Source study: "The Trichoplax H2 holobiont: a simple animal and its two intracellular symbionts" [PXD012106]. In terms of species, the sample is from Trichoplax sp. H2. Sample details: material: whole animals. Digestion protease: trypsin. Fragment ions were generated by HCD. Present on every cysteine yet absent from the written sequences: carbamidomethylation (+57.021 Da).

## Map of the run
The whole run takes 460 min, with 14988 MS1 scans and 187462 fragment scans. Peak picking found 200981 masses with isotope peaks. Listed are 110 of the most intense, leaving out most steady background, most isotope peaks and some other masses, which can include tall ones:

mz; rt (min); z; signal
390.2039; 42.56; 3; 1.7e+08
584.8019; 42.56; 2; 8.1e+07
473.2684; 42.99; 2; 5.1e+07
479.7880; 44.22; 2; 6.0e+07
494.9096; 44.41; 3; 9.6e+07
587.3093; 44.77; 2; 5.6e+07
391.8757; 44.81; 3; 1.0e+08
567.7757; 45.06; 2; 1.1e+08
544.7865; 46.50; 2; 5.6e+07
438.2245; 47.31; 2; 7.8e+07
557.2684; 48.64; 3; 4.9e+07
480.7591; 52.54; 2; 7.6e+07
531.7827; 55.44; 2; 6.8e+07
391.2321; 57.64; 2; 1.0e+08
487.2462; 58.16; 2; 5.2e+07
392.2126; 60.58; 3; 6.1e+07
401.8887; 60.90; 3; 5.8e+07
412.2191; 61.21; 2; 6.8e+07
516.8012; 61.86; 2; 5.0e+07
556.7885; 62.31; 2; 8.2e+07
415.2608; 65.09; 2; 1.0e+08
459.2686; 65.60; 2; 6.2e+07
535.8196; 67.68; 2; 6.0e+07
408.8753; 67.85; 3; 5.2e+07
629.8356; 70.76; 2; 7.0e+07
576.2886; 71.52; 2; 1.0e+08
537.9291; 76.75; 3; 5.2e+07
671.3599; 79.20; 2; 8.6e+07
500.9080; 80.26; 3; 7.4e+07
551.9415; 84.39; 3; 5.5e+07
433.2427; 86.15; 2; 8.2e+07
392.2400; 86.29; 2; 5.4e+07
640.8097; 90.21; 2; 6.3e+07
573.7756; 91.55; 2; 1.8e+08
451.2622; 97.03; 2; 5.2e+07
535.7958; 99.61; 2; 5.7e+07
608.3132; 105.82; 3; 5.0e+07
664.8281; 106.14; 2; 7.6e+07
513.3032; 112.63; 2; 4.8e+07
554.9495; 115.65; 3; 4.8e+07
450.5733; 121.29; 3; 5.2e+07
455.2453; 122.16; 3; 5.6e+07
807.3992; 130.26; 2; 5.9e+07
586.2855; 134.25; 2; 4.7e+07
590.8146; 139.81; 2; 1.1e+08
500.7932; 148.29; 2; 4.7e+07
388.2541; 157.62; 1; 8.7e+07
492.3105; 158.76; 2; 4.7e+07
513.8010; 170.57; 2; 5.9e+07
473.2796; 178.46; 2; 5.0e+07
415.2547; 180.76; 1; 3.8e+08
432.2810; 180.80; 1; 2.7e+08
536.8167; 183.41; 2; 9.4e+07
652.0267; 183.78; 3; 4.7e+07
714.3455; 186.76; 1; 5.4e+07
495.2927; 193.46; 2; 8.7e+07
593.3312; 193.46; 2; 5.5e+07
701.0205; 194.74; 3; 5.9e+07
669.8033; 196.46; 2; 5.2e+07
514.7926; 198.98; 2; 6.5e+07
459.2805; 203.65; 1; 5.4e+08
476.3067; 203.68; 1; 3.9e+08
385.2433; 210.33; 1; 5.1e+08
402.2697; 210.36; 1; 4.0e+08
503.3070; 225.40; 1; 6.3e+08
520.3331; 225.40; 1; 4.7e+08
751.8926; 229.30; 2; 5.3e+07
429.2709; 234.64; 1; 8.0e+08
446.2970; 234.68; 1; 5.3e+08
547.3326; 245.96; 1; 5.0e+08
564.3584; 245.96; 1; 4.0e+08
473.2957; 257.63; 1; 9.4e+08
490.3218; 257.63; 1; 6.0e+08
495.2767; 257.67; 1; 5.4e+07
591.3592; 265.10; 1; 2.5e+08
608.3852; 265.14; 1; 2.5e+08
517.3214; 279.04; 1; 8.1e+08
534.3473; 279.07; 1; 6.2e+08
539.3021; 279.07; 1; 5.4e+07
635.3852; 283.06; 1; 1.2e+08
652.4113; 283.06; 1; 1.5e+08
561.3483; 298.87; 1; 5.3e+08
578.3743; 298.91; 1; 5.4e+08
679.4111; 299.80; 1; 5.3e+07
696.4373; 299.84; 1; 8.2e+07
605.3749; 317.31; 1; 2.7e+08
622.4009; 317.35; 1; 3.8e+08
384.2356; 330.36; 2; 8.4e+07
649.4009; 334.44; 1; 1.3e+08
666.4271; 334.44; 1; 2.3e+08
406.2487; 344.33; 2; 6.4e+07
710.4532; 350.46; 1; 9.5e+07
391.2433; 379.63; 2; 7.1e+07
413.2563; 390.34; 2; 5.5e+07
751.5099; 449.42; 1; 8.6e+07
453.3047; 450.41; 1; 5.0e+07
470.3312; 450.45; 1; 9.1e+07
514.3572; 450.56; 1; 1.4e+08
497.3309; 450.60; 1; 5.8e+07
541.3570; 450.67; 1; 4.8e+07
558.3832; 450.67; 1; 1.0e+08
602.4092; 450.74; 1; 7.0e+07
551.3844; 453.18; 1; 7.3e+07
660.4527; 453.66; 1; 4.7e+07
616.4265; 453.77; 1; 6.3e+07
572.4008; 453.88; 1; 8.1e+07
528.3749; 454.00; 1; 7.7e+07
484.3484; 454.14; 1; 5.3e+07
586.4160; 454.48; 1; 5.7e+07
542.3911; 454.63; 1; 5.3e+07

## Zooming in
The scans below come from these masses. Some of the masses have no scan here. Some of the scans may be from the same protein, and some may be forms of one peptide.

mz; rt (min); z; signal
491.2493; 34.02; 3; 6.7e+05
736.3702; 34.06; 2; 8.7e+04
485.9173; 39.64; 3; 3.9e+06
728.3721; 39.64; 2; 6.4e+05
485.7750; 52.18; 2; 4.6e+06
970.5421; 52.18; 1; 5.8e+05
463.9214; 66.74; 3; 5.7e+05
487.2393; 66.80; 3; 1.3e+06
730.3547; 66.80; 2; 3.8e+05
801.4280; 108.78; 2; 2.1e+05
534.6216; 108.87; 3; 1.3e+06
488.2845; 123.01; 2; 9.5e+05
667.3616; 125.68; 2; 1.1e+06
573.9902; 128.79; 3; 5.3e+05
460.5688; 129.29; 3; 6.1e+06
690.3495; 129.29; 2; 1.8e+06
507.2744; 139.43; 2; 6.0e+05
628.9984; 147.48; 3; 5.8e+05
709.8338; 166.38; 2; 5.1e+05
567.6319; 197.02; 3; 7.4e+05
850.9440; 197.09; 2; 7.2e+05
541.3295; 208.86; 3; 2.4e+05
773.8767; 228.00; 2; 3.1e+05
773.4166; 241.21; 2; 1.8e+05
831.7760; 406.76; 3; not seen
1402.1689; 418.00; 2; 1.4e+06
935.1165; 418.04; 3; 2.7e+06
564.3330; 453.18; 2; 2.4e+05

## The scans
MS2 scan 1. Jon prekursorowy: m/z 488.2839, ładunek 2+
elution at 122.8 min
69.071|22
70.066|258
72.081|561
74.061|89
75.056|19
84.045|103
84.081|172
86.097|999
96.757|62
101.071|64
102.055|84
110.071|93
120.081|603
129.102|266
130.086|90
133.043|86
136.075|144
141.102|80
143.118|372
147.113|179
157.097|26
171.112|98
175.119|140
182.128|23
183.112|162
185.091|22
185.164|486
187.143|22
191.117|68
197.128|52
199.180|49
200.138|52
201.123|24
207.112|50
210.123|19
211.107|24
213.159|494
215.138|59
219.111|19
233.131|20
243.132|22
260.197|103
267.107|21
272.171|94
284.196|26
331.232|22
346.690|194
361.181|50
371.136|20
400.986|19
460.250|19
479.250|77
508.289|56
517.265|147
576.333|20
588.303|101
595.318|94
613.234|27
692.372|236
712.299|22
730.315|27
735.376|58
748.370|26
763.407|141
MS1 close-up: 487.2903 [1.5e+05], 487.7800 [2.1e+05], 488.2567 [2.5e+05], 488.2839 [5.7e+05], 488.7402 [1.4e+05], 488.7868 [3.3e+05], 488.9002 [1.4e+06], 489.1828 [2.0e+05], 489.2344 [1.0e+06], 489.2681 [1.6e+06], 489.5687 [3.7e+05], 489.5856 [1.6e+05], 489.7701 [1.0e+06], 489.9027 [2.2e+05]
Peak labels: 175.119 (y1) | 508.289 (y4) | 595.318 (y5) | 692.372 (y6) | 346.690 (y6++) | 763.407 (y7) | 213.159 (b2) | 284.196 (b3) | 185.164 (a2) | 143.118 (int. IG-CO) | 157.097 (int. PS-CO) | 171.112 (int. IG) | 185.091 (int. PS) | 70.066 (imm(P)) | 72.081 (imm(V)) | 86.097 (imm(L/I)) | 136.075 (imm(Y))
Candidate sequences:
1. VLAPSYIGR (very high)
Protein: 5'-nucleotidase (TRIADDRAFT_32243, B3SAL2, Trichoplax adhaerens)

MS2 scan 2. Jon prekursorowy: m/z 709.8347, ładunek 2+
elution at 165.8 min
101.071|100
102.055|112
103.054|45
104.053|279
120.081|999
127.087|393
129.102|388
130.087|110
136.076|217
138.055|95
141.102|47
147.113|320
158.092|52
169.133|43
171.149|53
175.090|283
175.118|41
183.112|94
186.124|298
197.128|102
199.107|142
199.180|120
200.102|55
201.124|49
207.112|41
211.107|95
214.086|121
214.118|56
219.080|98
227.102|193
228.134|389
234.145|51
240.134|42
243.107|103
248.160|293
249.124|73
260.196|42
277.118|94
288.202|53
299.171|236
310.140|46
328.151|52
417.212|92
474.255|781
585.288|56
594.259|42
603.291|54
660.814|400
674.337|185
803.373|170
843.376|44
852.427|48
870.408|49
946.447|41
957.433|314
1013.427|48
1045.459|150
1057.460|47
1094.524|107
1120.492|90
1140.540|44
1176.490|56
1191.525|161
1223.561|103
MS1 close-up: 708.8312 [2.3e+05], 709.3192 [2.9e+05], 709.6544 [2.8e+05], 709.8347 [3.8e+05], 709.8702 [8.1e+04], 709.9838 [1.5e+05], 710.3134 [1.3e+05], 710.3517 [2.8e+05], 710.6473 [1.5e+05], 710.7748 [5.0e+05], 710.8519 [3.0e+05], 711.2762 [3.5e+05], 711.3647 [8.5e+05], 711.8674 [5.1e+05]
Peak labels: 147.113 (y1) | 594.259 (y5) | 870.408 (y7) | 957.433 (y8) | 1120.492 (y9) | 1191.525 (y10) | 228.134 (b2) | 299.171 (b3) | 129.102 (y1-H2O) | 130.087 (y1-NH3) | 201.124 (y2-NH3) | 211.107 (b2-NH3) | 102.055 (imm(E)) | 136.076 (imm(Y))
Candidate sequences:
1. INAYSYLECSAK (very high)
Protein: Uncharacterized protein (TRIADDRAFT_20369, B3RIM6, Trichoplax adhaerens)

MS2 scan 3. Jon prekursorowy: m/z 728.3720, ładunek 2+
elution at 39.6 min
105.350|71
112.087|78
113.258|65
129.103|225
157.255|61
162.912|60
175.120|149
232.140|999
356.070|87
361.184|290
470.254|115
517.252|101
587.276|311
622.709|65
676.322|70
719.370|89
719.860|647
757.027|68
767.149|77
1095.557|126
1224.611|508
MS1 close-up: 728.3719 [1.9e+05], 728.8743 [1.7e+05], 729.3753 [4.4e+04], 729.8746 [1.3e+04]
Peak labels: 175.120 (y1) | 232.140 (y2) | 361.184 (y3) | 587.276 (y5) | 470.254 (y8++) | 517.252 (b4) | 1095.557 (b9) | 1224.611 (b10) | 719.370 (p-H2O++) | 719.860 (p-NH3++) | 112.087 (imm(R-NH3))
Candidate sequences:
1. MKQEPVRPEEGR (high)
Protein: Uncharacterized protein (TRIADDRAFT_20369, B3RIM6, Trichoplax adhaerens)

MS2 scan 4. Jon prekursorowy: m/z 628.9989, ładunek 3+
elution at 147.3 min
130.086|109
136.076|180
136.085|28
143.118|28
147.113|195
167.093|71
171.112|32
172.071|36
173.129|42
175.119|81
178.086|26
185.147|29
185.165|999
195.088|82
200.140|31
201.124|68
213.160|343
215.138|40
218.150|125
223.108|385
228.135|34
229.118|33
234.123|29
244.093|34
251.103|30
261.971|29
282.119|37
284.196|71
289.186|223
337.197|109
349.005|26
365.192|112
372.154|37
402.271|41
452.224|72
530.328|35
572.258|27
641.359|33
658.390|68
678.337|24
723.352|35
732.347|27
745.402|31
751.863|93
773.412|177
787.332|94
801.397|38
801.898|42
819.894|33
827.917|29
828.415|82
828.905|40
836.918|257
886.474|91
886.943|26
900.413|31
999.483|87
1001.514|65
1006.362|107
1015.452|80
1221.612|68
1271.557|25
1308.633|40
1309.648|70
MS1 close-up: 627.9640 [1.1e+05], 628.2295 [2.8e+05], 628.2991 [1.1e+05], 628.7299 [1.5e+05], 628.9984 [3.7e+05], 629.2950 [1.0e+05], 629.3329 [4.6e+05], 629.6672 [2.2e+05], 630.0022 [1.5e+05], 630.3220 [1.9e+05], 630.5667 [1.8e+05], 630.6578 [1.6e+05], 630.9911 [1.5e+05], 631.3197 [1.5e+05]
Peak labels: 147.113 (y1) | 218.150 (y2) | 289.186 (y3) | 402.271 (y4) | 530.328 (y5) | 658.390 (y6) | 773.412 (y7) | 1001.514 (y9) | 1221.612 (y11) | 1308.633 (y12) | 723.352 (y13++) | 751.863 (y14++) | 801.397 (y15++) | 836.918 (y16++) | 213.160 (b2) | 284.196 (b3) | 999.483 (b10) | 678.337 (b13++) | 130.086 (y1-NH3) | 200.140 (y2-H2O) | 201.124 (y2-NH3) | 641.359 (y6-NH3) | 827.917 (y16-H2O++) | 185.165 (a2) | 143.118 (int. VA-CO) | 167.093 (int. GH-CO) | 171.112 (int. VA) | 195.088 (int. GH) | 228.135 (int. AVG) | 229.118 (int. DI) | 244.093 (int. DQ) | 282.119 (int. GHS) | 365.192 (int. AVGH) | 372.154 (int. DQQ) | 136.076 (imm(Y)) | 801.898 (y15++ M+1)
Candidate sequences:
1. IVAVGHSGYDIDQQIAAK (very high)
Protein: 5'-nucleotidase (TRIADDRAFT_32243, B3SAL2, Trichoplax adhaerens)

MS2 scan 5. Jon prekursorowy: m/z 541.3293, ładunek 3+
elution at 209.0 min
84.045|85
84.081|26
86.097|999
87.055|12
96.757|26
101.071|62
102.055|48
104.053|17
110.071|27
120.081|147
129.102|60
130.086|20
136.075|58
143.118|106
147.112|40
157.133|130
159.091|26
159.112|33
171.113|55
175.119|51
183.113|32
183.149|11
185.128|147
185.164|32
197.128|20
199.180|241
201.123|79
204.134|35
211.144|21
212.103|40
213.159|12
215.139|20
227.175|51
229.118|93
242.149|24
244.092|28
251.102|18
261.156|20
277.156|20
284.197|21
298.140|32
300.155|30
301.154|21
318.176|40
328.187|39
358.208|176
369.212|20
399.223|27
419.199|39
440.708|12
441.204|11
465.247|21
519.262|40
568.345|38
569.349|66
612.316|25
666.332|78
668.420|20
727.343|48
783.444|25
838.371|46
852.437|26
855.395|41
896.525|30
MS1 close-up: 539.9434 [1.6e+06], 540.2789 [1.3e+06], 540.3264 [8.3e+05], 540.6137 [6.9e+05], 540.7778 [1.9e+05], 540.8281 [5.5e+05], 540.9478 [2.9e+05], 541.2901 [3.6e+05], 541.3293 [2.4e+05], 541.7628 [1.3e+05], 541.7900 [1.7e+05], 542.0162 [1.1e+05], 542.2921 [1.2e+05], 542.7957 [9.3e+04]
Peak labels: no assignments
Candidate sequences: no reliable match

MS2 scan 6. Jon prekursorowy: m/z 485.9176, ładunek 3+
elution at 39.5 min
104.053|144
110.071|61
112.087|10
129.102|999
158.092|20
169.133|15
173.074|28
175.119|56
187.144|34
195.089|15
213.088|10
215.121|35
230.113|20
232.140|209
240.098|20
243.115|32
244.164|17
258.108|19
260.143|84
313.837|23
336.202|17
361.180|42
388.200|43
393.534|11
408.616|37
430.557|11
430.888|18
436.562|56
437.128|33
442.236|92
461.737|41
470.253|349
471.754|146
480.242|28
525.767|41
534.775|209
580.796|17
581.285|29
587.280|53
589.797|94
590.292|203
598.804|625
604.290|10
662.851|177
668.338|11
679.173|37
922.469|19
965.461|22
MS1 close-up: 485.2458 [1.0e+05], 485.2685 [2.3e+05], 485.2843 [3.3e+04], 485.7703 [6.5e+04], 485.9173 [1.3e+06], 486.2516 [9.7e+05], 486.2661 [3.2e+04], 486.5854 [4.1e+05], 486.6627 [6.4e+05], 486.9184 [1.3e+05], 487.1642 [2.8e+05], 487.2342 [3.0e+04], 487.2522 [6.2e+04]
Same neutral mass as scan 3, at another charge and at about the same time. The peaks in common include that scan's y1, y2, y3, y5 and y8++.
Peak labels: 175.119 (y1) | 232.140 (y2) | 361.180 (y3) | 587.280 (y5) | 470.253 (y8++) | 534.775 (y9++) | 598.804 (y10++) | 662.851 (y11++) | 442.236 (y11+++) | 260.143 (b2) | 388.200 (b3) | 158.092 (y1-NH3) | 922.469 (y8-NH3) | 461.737 (y8-NH3++) | 525.767 (y9-H2O++) | 589.797 (y10-H2O++) | 590.292 (y10-NH3++) | 243.115 (b2-NH3) | 604.290 (b10-NH3++) | 480.242 (p-NH3+++) | 230.113 (int. QE-CO) | 240.098 (int. QE-H2O) | 258.108 (int. QE) | 104.053 (imm(M)) | 112.087 (imm(R-NH3))
Candidate sequences:
1. MKQEPVRPEEGR (very high)
Protein: Uncharacterized protein (TRIADDRAFT_20369, B3RIM6, Trichoplax adhaerens)

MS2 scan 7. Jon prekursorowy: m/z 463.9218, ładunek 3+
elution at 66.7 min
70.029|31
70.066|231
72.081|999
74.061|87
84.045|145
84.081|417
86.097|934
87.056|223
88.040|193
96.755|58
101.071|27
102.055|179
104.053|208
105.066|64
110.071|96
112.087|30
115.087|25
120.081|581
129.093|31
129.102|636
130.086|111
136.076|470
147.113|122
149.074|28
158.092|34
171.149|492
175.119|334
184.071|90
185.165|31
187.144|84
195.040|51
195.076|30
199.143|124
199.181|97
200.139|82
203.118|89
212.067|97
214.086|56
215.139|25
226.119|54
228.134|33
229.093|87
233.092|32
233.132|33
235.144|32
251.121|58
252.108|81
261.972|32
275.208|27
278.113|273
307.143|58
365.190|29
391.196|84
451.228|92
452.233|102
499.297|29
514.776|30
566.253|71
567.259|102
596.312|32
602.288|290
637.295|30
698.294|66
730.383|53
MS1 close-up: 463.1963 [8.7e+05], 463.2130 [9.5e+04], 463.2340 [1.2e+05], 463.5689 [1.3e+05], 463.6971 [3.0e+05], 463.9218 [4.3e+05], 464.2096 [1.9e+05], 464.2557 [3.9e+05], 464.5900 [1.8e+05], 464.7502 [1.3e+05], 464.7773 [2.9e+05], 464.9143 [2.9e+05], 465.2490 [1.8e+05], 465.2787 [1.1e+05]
Peak labels: 175.119 (y1) | 602.288 (y5) | 730.383 (y6) | 514.776 (y9++) | 596.312 (y10++) | 199.143 (b2) | 158.092 (y1-NH3) | 171.149 (a2) | 200.139 (int. AK) | 228.134 (int. NL) | 278.113 (int. YN) | 391.196 (int. YNL) | 70.066 (imm(P)) | 72.081 (imm(V)) | 84.045 (imm(E-H2O)) | 84.081 (imm(K-NH3)) | 86.097 (imm(L/I)) | 87.056 (imm(N)) | 102.055 (imm(E)) | 112.087 (imm(R-NH3)) | 136.076 (imm(Y))
Candidate sequences:
1. VVYNLAKPSNER (high)
Protein: 5'-nucleotidase (TRIADDRAFT_32243, B3SAL2, Trichoplax adhaerens)

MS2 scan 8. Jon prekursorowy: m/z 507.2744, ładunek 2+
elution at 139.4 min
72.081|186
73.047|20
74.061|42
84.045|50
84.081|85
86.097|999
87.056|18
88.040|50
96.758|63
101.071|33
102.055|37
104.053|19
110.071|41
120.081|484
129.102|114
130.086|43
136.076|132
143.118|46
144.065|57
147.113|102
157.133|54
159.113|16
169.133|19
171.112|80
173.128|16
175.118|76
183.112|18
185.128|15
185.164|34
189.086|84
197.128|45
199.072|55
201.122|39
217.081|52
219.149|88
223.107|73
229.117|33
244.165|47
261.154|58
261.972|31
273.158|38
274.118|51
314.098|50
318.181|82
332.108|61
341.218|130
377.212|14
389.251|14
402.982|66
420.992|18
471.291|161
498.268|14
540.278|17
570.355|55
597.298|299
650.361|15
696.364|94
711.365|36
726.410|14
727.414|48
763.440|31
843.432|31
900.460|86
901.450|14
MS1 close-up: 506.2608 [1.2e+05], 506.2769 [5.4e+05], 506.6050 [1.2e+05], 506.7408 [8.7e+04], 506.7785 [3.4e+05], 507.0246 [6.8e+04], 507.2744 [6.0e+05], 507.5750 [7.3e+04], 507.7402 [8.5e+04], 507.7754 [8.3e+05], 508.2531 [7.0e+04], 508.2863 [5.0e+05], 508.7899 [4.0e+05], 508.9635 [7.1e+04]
Peak labels: 175.118 (y1) | 377.212 (y3) | 540.278 (y4) | 597.298 (y5) | 696.364 (y6) | 843.432 (y7) | 900.460 (y8) | 171.112 (b2) | 318.181 (b3) | 143.118 (a2) | 498.268 (p-H2O++) | 72.081 (imm(V)) | 74.061 (imm(T)) | 86.097 (imm(L/I)) | 120.081 (imm(F)) | 136.076 (imm(Y))
Candidate sequences:
1. IGFVGYTTR (very high)
Protein: 5'-nucleotidase (TRIADDRAFT_32243, B3SAL2, Trichoplax adhaerens)

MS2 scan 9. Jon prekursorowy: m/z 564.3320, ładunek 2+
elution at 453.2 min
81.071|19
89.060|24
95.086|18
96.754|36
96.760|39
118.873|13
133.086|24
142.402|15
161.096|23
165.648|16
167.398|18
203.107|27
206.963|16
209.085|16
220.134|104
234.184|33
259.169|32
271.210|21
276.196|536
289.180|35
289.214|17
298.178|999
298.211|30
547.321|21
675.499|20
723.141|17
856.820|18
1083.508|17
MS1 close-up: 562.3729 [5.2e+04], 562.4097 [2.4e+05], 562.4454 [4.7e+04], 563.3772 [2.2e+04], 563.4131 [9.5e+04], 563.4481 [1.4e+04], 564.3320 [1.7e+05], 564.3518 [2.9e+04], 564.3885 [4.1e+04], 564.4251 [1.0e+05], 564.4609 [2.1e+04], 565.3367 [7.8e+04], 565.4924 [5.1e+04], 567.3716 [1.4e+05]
Peak labels: no assignments
Candidate sequences: unknown

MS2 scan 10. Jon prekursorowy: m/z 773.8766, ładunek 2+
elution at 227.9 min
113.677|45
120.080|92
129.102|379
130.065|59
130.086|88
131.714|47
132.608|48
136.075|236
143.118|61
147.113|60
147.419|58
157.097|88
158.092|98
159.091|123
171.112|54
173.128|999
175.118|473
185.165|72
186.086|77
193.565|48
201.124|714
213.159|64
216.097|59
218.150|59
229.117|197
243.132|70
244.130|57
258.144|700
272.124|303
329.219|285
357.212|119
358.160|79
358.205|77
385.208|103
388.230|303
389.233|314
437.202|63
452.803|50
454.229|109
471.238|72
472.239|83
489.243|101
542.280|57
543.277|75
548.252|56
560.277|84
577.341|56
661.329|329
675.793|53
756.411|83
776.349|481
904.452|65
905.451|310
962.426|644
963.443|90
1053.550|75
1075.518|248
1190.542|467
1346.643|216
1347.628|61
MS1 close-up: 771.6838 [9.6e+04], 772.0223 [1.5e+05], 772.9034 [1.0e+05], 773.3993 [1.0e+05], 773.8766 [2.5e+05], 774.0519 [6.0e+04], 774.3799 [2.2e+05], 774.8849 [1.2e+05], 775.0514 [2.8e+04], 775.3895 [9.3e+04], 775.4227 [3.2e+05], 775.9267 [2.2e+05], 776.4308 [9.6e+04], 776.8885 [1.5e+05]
Peak labels: 175.118 (y1) | 489.243 (y4) | 560.277 (y5) | 661.329 (y6) | 776.349 (y7) | 962.426 (y8) | 1075.518 (y9) | 1190.542 (y10) | 1346.643 (y12) | 201.124 (b2) | 258.144 (b3) | 357.212 (b4) | 472.239 (b5) | 158.092 (y1-NH3) | 471.238 (y4-H2O) | 454.229 (b5-H2O) | 173.128 (a2) | 329.219 (a4) | 129.102 (int. GV-CO) | 143.118 (int. IG-CO) | 157.097 (int. GV) | 171.112 (int. IG) | 186.086 (int. GQ) | 272.124 (int. GVD) | 385.208 (int. IGVD) | 159.091 (imm(W))
Candidate sequences:
1. SIGVDIWDTAGQER (very high)
Protein: Rab-like protein 2A (TRIADDRAFT_23051, B3RSH6, Trichoplax adhaerens)
Probably mixed in: DLELAVPGTYQPNK, 2+, precursor 772.90. Ions: 147.113 (y1) | 229.117 (b2) | 358.160 (b3) | 358.205 (y3) | 542.280 (b5) | 904.452 (y8)

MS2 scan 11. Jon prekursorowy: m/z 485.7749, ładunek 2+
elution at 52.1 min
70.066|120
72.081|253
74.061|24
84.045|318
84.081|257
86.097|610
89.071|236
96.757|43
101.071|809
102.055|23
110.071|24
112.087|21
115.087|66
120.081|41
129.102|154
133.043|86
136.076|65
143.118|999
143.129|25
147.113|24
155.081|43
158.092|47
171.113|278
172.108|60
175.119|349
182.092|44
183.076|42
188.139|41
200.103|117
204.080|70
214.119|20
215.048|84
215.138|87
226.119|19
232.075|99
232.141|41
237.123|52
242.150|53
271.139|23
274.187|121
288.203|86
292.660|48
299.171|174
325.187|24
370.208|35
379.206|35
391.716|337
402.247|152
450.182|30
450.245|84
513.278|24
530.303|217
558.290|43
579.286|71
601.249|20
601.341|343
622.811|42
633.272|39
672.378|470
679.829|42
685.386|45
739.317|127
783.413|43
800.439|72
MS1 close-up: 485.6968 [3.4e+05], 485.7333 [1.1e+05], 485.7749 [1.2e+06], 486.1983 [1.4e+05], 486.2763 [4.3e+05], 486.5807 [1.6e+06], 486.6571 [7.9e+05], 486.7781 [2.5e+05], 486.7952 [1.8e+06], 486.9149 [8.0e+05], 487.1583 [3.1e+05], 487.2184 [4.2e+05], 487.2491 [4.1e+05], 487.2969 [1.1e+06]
Peak labels: 175.119 (y1) | 274.187 (y2) | 402.247 (y3) | 530.303 (y4) | 601.341 (y5) | 672.378 (y6) | 800.439 (y7) | 171.113 (b2) | 299.171 (b3) | 370.208 (b4) | 158.092 (y1-NH3) | 513.278 (y4-NH3) | 292.660 (y5-NH3++) | 783.413 (y7-NH3) | 143.118 (a2) | 172.108 (int. QA-CO) | 200.103 (int. QA) | 242.150 (int. LQ) | 271.139 (int. QAA) | 72.081 (imm(V)) | 84.045 (imm(Q-NH3)) | 86.097 (imm(L/I)) | 101.071 (imm(Q)) | 112.087 (imm(R-NH3))
Candidate sequences:
1. GLQAAQQVR (very high)
Protein: Retinol dehydrogenase 14 (TRIADDRAFT_49836, B3RKD0, Trichoplax adhaerens)
Probably mixed in: ACCEAFGR, 2+, precursor 485.70. Ions: 232.075 (b2) | 232.141 (y2) | 379.206 (y3) | 450.245 (y4) | 579.286 (y5) | 739.317 (y6)

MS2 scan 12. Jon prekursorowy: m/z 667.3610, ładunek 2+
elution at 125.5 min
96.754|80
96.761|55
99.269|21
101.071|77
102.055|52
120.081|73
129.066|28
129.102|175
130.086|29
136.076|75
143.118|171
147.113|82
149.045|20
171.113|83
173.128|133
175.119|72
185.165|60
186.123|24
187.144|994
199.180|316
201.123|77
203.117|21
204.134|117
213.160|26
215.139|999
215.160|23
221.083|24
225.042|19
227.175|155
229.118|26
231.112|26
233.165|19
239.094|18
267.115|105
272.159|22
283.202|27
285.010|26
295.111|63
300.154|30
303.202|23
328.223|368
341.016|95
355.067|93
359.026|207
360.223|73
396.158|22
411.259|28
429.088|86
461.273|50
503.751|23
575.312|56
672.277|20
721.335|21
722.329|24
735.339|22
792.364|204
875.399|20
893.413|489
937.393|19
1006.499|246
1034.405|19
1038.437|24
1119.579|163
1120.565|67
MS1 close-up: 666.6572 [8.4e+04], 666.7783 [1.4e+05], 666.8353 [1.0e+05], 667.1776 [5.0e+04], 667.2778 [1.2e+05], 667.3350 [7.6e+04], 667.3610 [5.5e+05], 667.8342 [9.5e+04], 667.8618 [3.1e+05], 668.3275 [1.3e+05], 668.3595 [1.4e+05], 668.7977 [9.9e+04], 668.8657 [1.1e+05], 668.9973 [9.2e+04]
Peak labels: 147.113 (y1) | 204.134 (y2) | 303.202 (y3) | 360.223 (y4) | 461.273 (y5) | 575.312 (y6) | 735.339 (y7) | 792.364 (y8) | 893.413 (y9) | 1006.499 (y10) | 503.751 (y10++) | 1119.579 (y11) | 215.139 (b2) | 328.223 (b3) | 129.102 (y1-H2O) | 130.086 (y1-NH3) | 186.123 (y2-H2O) | 875.399 (y9-H2O) | 187.144 (a2) | 199.180 (int. II-CO) | 227.175 (int. II) | 272.159 (int. ITG)
Candidate sequences:
1. TIIITGCNTGVGK (very high)
Protein: Retinol dehydrogenase 14 (TRIADDRAFT_49836, B3RKD0, Trichoplax adhaerens)

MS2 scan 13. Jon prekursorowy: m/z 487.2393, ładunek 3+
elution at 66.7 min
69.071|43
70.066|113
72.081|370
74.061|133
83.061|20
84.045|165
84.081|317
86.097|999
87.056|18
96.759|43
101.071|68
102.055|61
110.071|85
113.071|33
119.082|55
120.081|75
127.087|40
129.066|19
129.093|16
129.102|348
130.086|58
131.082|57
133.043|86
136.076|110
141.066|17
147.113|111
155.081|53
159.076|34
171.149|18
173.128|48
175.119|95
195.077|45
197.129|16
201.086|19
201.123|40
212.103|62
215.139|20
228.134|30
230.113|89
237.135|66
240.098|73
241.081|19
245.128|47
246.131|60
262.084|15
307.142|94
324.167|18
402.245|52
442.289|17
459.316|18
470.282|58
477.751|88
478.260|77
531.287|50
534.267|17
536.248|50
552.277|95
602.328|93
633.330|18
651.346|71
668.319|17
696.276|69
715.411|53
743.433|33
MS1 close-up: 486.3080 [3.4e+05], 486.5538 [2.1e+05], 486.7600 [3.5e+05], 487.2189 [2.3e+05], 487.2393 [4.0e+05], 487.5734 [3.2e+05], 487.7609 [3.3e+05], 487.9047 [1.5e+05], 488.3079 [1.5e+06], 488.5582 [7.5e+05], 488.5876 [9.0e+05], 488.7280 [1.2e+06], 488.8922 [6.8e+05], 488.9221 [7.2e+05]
Peak labels: 147.113 (y1) | 74.061 (y1++) | 307.142 (y2) | 536.248 (y4) | 696.276 (y5) | 237.135 (b2) | 324.167 (b3) | 552.277 (b5) | 651.346 (b6) | 129.102 (y1-H2O) | 130.086 (y1-NH3) | 534.267 (b5-H2O) | 633.330 (b6-H2O) | 212.103 (int. TQ-H2O) | 230.113 (int. TQ) | 262.084 (int. CT) | 72.081 (imm(V)) | 84.045 (imm(E-H2O)) | 84.081 (imm(K-NH3)) | 86.097 (imm(L/I)) | 101.071 (imm(Q)) | 102.055 (imm(E)) | 110.071 (imm(H)) | 133.043 (imm(C(cam)))
Candidate sequences:
1. VHSVEVICTQCK (very high)
Protein: 5'-nucleotidase (TRIADDRAFT_32243, B3SAL2, Trichoplax adhaerens)

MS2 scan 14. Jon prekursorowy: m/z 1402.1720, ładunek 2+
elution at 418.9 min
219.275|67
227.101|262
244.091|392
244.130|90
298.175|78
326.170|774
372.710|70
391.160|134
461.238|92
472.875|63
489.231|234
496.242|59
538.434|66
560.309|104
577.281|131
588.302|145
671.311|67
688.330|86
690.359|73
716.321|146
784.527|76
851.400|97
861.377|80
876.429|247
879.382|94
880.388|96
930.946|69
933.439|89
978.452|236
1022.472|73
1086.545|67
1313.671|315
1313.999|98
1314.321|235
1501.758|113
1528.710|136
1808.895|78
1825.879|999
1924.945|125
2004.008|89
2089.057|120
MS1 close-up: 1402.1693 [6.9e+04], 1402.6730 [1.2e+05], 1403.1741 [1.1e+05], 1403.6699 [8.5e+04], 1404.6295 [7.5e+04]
Peak labels: 577.281 (y5) | 690.359 (y6) | 876.429 (y8) | 1528.710 (y13) | 1825.879 (y16) | 1924.945 (y17) | 244.091 (b2) | 391.160 (b3) | 716.321 (b6) | 879.382 (b7) | 978.452 (b8) | 861.377 (b7-H2O) | 688.330 (a6) | 227.101 (int. PE) | 298.175 (int. VPT) | 326.170 (int. PEV) | 461.238 (int. YVPT) | 489.231 (int. PEVY) | 588.302 (int. PEVYV) | 880.388 (b7 M+1)
Candidate sequences:
1. DQFPEVYVPTVFENYVADIEVDSK (high)
Protein: Uncharacterized protein (TRIADDRAFT_20369, B3RIM6, Trichoplax adhaerens)

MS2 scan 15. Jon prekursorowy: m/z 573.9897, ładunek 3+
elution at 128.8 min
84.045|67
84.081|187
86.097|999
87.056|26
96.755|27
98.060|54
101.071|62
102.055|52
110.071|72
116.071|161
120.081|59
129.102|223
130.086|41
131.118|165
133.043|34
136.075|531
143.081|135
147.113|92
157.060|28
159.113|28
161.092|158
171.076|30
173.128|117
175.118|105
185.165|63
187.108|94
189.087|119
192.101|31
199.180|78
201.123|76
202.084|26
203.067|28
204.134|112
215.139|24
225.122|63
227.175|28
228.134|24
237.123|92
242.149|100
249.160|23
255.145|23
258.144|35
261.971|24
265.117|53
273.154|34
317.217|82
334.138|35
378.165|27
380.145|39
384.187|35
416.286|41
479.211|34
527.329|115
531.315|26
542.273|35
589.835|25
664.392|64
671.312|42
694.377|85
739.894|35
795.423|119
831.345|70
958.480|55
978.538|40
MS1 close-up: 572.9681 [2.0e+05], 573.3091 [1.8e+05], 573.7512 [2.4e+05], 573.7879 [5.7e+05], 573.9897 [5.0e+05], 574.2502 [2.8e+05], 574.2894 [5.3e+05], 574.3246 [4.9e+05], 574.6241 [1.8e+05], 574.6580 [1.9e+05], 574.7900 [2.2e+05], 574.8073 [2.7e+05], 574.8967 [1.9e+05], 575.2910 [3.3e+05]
Peak labels: 175.118 (y1) | 527.329 (y5) | 664.392 (y6) | 978.538 (y9) | 589.835 (y11++) | 242.149 (b2) | 795.423 (y16-NH3++) | 225.122 (b2-NH3) | 258.144 (int. GVT) | 84.045 (imm(Q-NH3)) | 86.097 (imm(L/I)) | 87.056 (imm(N)) | 101.071 (imm(Q)) | 110.071 (imm(H))
Candidate sequences:
1. LQGSGVTVNSLHPGVVR (high)
Protein: Retinol dehydrogenase 14 (TRIADDRAFT_49836, B3RKD0, Trichoplax adhaerens)
Probably mixed in: STYTYDVIGK, 2+, precursor 573.79. Ions: 147.113 (y1) | 189.087 (b2) | 204.134 (y2) | 317.217 (y3) | 416.286 (y4) | 531.315 (y5) | 694.377 (y6) | 958.480 (y8)

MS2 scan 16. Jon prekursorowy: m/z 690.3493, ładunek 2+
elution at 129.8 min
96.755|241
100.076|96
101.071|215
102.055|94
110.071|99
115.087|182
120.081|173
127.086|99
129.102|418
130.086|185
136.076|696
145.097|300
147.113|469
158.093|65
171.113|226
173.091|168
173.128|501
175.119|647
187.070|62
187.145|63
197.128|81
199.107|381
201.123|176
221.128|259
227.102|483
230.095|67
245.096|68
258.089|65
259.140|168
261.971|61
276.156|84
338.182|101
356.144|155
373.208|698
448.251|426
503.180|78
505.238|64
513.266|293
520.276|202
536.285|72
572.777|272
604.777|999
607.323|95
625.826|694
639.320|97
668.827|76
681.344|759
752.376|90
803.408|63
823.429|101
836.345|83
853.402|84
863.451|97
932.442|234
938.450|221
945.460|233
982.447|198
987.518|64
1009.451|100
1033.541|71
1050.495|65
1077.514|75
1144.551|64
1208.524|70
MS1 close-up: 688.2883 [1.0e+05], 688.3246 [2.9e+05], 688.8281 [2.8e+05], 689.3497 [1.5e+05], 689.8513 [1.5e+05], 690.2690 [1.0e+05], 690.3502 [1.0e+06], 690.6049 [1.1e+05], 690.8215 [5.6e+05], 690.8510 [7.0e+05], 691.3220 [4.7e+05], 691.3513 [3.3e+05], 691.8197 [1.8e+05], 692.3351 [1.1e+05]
Peak labels: 175.119 (y1) | 448.251 (y4) | 823.429 (y7) | 938.450 (y8) | 625.826 (y11++) | 187.070 (b2) | 803.408 (b7) | 932.442 (b8) | 158.093 (y1-NH3) | 259.140 (y2-NH3) | 1077.514 (y9-NH3) | 102.055 (a1) | 681.344 (p-H2O++) | 120.081 (imm(F))
Candidate sequences:
1. EGVRDVFETATR (very high)
Protein: Uncharacterized protein (TRIADDRAFT_20369, B3RIM6, Trichoplax adhaerens)

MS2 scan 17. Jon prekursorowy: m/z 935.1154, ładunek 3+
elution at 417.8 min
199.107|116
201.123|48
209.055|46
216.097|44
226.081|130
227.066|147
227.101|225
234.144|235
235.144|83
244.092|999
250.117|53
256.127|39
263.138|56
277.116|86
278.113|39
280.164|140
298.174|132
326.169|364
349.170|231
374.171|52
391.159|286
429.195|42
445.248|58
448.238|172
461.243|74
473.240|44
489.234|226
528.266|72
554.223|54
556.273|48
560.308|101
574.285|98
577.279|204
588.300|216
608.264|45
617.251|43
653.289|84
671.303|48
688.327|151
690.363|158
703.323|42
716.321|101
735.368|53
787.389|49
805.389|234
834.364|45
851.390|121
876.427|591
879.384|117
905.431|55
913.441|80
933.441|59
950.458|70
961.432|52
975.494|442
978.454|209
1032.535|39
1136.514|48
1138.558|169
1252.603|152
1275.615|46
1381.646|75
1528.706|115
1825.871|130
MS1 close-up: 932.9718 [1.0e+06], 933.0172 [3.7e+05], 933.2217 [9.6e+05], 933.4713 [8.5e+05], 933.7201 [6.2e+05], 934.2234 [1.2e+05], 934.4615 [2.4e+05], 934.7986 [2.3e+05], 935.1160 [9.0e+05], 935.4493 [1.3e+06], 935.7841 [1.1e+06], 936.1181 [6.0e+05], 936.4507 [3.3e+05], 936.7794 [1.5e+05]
The same neutral mass as scan 14, in a different charge state. Recurring here: that scan's b6, b7, b8, y5, y6, y8, y13 and y16.
Peak labels: 234.144 (y2) | 349.170 (y3) | 448.238 (y4) | 577.279 (y5) | 690.363 (y6) | 805.389 (y7) | 876.427 (y8) | 975.494 (y9) | 1138.558 (y10) | 1252.603 (y11) | 1381.646 (y12) | 1528.706 (y13) | 1825.871 (y16) | 913.441 (y16++) | 244.092 (b2) | 391.159 (b3) | 617.251 (b5) | 716.321 (b6) | 879.384 (b7) | 978.454 (b8) | 1275.615 (b11) | 226.081 (b2-H2O) | 227.066 (b2-NH3) | 961.432 (b8-NH3) | 216.097 (a2) | 688.327 (a6) | 851.390 (a7) | 950.458 (a8) | 199.107 (int. PT) | 201.123 (int. TV) | 227.101 (int. PE) | 235.144 (int. VY-CO) | 250.117 (int. NY-CO) | 263.138 (int. VY) | 277.116 (int. FE) | 278.113 (int. NY) | 280.164 (int. VPT-H2O) | 298.174 (int. VPT) | 326.169 (int. PEV) | 374.171 (int. FPE) | 429.195 (int. ADIE) | 473.240 (int. FPEV) | 489.234 (int. PEVY) | 554.223 (int. FENY) | 574.285 (int. PTVFE) | 588.300 (int. PEVYV)
Candidate sequences:
1. DQFPEVYVPTVFENYVADIEVDSK (very high)
Protein: Uncharacterized protein (TRIADDRAFT_20369, B3RIM6, Trichoplax adhaerens)

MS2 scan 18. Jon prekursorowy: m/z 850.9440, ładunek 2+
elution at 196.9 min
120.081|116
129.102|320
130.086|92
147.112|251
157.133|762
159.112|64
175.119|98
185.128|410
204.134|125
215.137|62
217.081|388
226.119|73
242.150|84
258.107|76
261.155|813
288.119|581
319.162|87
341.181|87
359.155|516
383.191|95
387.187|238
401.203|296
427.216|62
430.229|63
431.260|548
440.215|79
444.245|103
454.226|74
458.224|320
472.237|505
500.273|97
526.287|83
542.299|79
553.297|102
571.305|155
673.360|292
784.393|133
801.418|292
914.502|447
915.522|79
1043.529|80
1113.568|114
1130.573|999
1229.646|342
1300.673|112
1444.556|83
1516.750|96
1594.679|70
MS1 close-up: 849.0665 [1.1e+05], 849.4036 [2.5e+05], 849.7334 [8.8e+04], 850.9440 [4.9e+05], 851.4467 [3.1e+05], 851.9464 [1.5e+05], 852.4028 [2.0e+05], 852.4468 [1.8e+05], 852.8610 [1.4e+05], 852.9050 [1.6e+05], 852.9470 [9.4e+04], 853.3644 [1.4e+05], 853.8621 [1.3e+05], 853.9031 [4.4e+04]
Peak labels: 147.112 (y1) | 261.155 (y2) | 431.260 (y4) | 673.360 (y6) | 801.418 (y7) | 914.502 (y8) | 1130.573 (y10) | 1229.646 (y11) | 1300.673 (y12) | 1516.750 (y14) | 185.128 (b2) | 401.203 (b4) | 472.237 (b5) | 571.305 (b6) | 129.102 (y1-H2O) | 130.086 (y1-NH3) | 542.299 (y5-NH3) | 784.393 (y7-NH3) | 383.191 (b4-H2O) | 454.226 (b5-H2O) | 553.297 (b6-H2O) | 157.133 (a2) | 444.245 (a5) | 215.137 (int. IT) | 217.081 (int. TD) | 242.150 (int. LQ) | 288.119 (int. TDA) | 387.187 (int. TDAV) | 458.224 (int. SELQ)
Candidate sequences:
1. AITDAVSELQNQGINK (very high)
Protein: 5'-nucleotidase (TRIADDRAFT_32243, B3SAL2, Trichoplax adhaerens)

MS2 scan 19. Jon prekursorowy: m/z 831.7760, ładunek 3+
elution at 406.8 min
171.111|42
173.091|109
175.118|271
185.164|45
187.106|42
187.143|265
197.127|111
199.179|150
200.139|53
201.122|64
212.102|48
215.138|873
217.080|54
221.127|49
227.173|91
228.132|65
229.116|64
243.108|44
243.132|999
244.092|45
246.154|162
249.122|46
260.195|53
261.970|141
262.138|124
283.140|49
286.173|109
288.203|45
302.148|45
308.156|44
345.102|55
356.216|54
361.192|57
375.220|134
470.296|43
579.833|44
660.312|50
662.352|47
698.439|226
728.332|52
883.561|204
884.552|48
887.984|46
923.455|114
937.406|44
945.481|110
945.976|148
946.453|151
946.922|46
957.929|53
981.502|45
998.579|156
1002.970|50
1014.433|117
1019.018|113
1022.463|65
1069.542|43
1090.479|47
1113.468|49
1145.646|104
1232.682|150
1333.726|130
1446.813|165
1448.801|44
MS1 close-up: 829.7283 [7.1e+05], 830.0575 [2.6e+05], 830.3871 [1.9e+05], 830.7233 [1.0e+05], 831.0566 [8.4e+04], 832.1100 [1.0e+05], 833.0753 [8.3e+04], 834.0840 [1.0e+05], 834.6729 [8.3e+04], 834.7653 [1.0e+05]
Peak labels: 262.138 (y2) | 375.220 (y3) | 698.439 (y6) | 883.561 (y8) | 998.579 (y9) | 1145.646 (y10) | 1232.682 (y11) | 1333.726 (y12) | 1446.813 (y13) | 887.984 (y17++) | 945.481 (y18++) | 1019.018 (y19++) | 1069.542 (y20++) | 243.132 (b2) | 356.216 (b3) | 470.296 (y4-H2O) | 215.138 (a2) | 199.179 (int. IL-CO) | 201.122 (int. LD-CO) | 221.127 (int. TF-CO) | 227.173 (int. IL) | 229.116 (int. LD) | 249.122 (int. TF) | 345.102 (int. DDGG) | 945.976 (y18++ M+1)
Candidate sequences:
1. LELTFDDGGVLTSFN[Deamidated]GKPILLDK (very high)
Protein: 5'-nucleotidase (TRIADDRAFT_32243, B3SAL2, Trichoplax adhaerens)

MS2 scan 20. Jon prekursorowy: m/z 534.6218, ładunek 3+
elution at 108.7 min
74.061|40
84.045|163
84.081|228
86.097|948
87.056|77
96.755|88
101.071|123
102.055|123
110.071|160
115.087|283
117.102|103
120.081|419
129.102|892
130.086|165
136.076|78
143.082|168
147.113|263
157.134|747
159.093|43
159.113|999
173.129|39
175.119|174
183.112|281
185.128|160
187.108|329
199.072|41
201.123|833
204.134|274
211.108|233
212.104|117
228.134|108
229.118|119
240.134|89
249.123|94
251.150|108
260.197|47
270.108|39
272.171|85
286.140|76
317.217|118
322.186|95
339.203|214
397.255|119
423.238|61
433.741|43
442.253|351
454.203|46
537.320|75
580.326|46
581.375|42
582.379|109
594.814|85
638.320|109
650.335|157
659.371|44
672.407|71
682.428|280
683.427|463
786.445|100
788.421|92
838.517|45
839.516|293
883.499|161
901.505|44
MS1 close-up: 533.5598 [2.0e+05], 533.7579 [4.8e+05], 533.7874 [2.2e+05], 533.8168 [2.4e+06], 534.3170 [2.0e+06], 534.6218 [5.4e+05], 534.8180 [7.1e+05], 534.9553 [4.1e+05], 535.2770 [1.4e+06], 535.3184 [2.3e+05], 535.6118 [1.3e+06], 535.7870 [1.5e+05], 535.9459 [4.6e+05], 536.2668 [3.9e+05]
Peak labels: 175.119 (y1) | 659.371 (y5) | 788.421 (y6) | 901.505 (y7) | 594.814 (y10++) | 187.108 (b2) | 883.499 (y7-H2O) | 442.253 (y7-H2O++) | 650.335 (y11-NH3++) | 159.113 (a2) | 74.061 (imm(T)) | 84.045 (imm(E-H2O)) | 84.081 (imm(K-NH3)) | 86.097 (imm(L/I)) | 101.071 (imm(Q)) | 102.055 (imm(E))
Candidate sequences:
1. SVVQDTALEQEVKR (high)
Protein: 5'-nucleotidase (TRIADDRAFT_32243, B3SAL2, Trichoplax adhaerens)
Probably mixed in: AIPNNQLLGK, 2+, precursor 534.31. Ions: 147.113 (y1) | 185.128 (b2) | 204.134 (y2) | 317.217 (y3) | 638.320 (b6) | 672.407 (y6) | 786.445 (y7)

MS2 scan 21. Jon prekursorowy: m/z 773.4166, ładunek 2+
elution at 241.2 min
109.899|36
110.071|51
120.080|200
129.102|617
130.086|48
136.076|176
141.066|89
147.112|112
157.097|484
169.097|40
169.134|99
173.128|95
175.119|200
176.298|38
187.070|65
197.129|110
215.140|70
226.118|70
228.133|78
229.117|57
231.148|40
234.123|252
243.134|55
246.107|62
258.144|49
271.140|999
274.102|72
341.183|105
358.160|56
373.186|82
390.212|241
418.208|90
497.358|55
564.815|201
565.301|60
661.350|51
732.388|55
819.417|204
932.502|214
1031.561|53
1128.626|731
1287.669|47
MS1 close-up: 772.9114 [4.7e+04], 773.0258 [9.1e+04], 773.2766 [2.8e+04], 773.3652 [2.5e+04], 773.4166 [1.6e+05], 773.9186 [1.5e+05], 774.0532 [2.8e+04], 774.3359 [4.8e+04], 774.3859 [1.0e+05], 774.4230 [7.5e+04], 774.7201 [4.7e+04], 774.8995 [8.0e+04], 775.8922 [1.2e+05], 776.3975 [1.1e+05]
Peak labels: 147.112 (y1) | 661.350 (y6) | 732.388 (y7) | 819.417 (y8) | 932.502 (y9) | 1031.561 (y10) | 1128.626 (y11) | 564.815 (y11++) | 157.097 (b2) | 271.140 (b3) | 418.208 (b4) | 130.086 (y1-NH3) | 129.102 (a2) | 390.212 (a4) | 169.134 (int. PV-CO) | 187.070 (int. DA) | 197.129 (int. PV) | 228.133 (int. NI) | 229.117 (int. ID) | 120.080 (imm(F))
Candidate sequences:
1. GVNFPVISANIDATK (very high)
Protein: 5'-nucleotidase (TRIADDRAFT_32243, B3SAL2, Trichoplax adhaerens)

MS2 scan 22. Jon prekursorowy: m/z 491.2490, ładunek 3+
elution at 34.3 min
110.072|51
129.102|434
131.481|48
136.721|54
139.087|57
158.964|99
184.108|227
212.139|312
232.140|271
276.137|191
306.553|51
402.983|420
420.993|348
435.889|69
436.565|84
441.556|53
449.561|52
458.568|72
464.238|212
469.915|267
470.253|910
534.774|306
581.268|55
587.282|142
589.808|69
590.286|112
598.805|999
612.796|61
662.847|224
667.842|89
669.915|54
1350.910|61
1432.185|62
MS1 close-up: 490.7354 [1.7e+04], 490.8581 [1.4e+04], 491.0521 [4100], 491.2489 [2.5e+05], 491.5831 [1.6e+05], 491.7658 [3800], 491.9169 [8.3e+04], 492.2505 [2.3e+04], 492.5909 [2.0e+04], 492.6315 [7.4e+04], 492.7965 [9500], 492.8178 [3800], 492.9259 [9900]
Compared with scan 6, this peptide measures about 15.99 Da heavier. The peaks in common include scan 6's y2, y5, y8++, y9++, y10++ and y11++. Shifted by that mass: that scan's b2 to 276.137.
Peak labels: 232.140 (y2) | 587.282 (y5) | 470.253 (y8++) | 534.774 (y9++) | 598.805 (y10++) | 662.847 (y11++) | 276.137 (b2) | 590.286 (y10-NH3++) | 212.139 (b2-CH4SO) | 469.915 (p-CH4SO+++)
Candidate sequences:
1. M[Oxidation]KQEPVRPEEGR (very high)
Protein: Uncharacterized protein (TRIADDRAFT_20369, B3RIM6, Trichoplax adhaerens)

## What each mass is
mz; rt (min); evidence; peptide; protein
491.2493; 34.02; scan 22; M[Oxidation]KQEPVRPEEGR; Uncharacterized protein (B3RIM6)
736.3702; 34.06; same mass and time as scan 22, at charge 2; M[Oxidation]KQEPVRPEEGR; Uncharacterized protein (B3RIM6)
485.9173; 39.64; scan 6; MKQEPVRPEEGR; Uncharacterized protein (B3RIM6)
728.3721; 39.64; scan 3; MKQEPVRPEEGR; Uncharacterized protein (B3RIM6)
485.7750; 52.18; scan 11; GLQAAQQVR; Retinol dehydrogenase 14 (B3RKD0)
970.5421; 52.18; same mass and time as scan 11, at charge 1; GLQAAQQVR; Retinol dehydrogenase 14 (B3RKD0)
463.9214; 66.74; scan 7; VVYNLAKPSNER; 5'-nucleotidase (B3SAL2)
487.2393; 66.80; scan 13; VHSVEVICTQCK; 5'-nucleotidase (B3SAL2)
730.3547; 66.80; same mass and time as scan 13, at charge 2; VHSVEVICTQCK; 5'-nucleotidase (B3SAL2)
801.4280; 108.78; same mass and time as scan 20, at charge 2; SVVQDTALEQEVKR; 5'-nucleotidase (B3SAL2)
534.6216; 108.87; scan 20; SVVQDTALEQEVKR; 5'-nucleotidase (B3SAL2)
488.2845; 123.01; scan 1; VLAPSYIGR; 5'-nucleotidase (B3SAL2)
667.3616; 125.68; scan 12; TIIITGCNTGVGK; Retinol dehydrogenase 14 (B3RKD0)
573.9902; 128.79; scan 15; LQGSGVTVNSLHPGVVR; Retinol dehydrogenase 14 (B3RKD0)
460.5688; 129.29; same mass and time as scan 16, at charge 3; EGVRDVFETATR; Uncharacterized protein (B3RIM6)
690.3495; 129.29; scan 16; EGVRDVFETATR; Uncharacterized protein (B3RIM6)
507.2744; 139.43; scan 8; IGFVGYTTR; 5'-nucleotidase (B3SAL2)
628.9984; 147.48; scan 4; IVAVGHSGYDIDQQIAAK; 5'-nucleotidase (B3SAL2)
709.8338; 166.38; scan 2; INAYSYLECSAK; Uncharacterized protein (B3RIM6)
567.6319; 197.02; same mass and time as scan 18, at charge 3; AITDAVSELQNQGINK; 5'-nucleotidase (B3SAL2)
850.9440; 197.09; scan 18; AITDAVSELQNQGINK; 5'-nucleotidase (B3SAL2)
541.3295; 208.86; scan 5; no label; -
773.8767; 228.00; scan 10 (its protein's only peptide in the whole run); SIGVDIWDTAGQER; Rab-like protein 2A (B3RSH6) (rests on one peptide)
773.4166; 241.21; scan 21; GVNFPVISANIDATK; 5'-nucleotidase (B3SAL2)
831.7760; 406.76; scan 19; LELTFDDGGVLTSFN[Deamidated]GKPILLDK; 5'-nucleotidase (B3SAL2)
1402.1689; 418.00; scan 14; DQFPEVYVPTVFENYVADIEVDSK; Uncharacterized protein (B3RIM6)
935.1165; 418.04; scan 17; DQFPEVYVPTVFENYVADIEVDSK; Uncharacterized protein (B3RIM6)
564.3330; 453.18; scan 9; no label; -

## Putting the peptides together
- Scans 1, 4, 7, 8, 13, 18, 19, 20 and 21: 9 peptides of 5'-nucleotidase (TRIADDRAFT_32243, B3SAL2, Trichoplax adhaerens). These scans cover residues 125-139, 160-168, 188-221, 283-319, 452-475 and 490-498 of its 580 residues.
- Scans 2, 3, 6, 14, 16, 17 and 22: 4 peptides of Uncharacterized protein (TRIADDRAFT_20369, B3RIM6, Trichoplax adhaerens). These scans cover residues 28-51, 134-145, 151-162 and 165-176 of its 193 residues.
- Scans 11, 12 and 15: 3 peptides of Retinol dehydrogenase 14 (TRIADDRAFT_49836, B3RKD0, Trichoplax adhaerens). These scans cover residues 5-17, 40-48 and 169-185 of its 275 residues.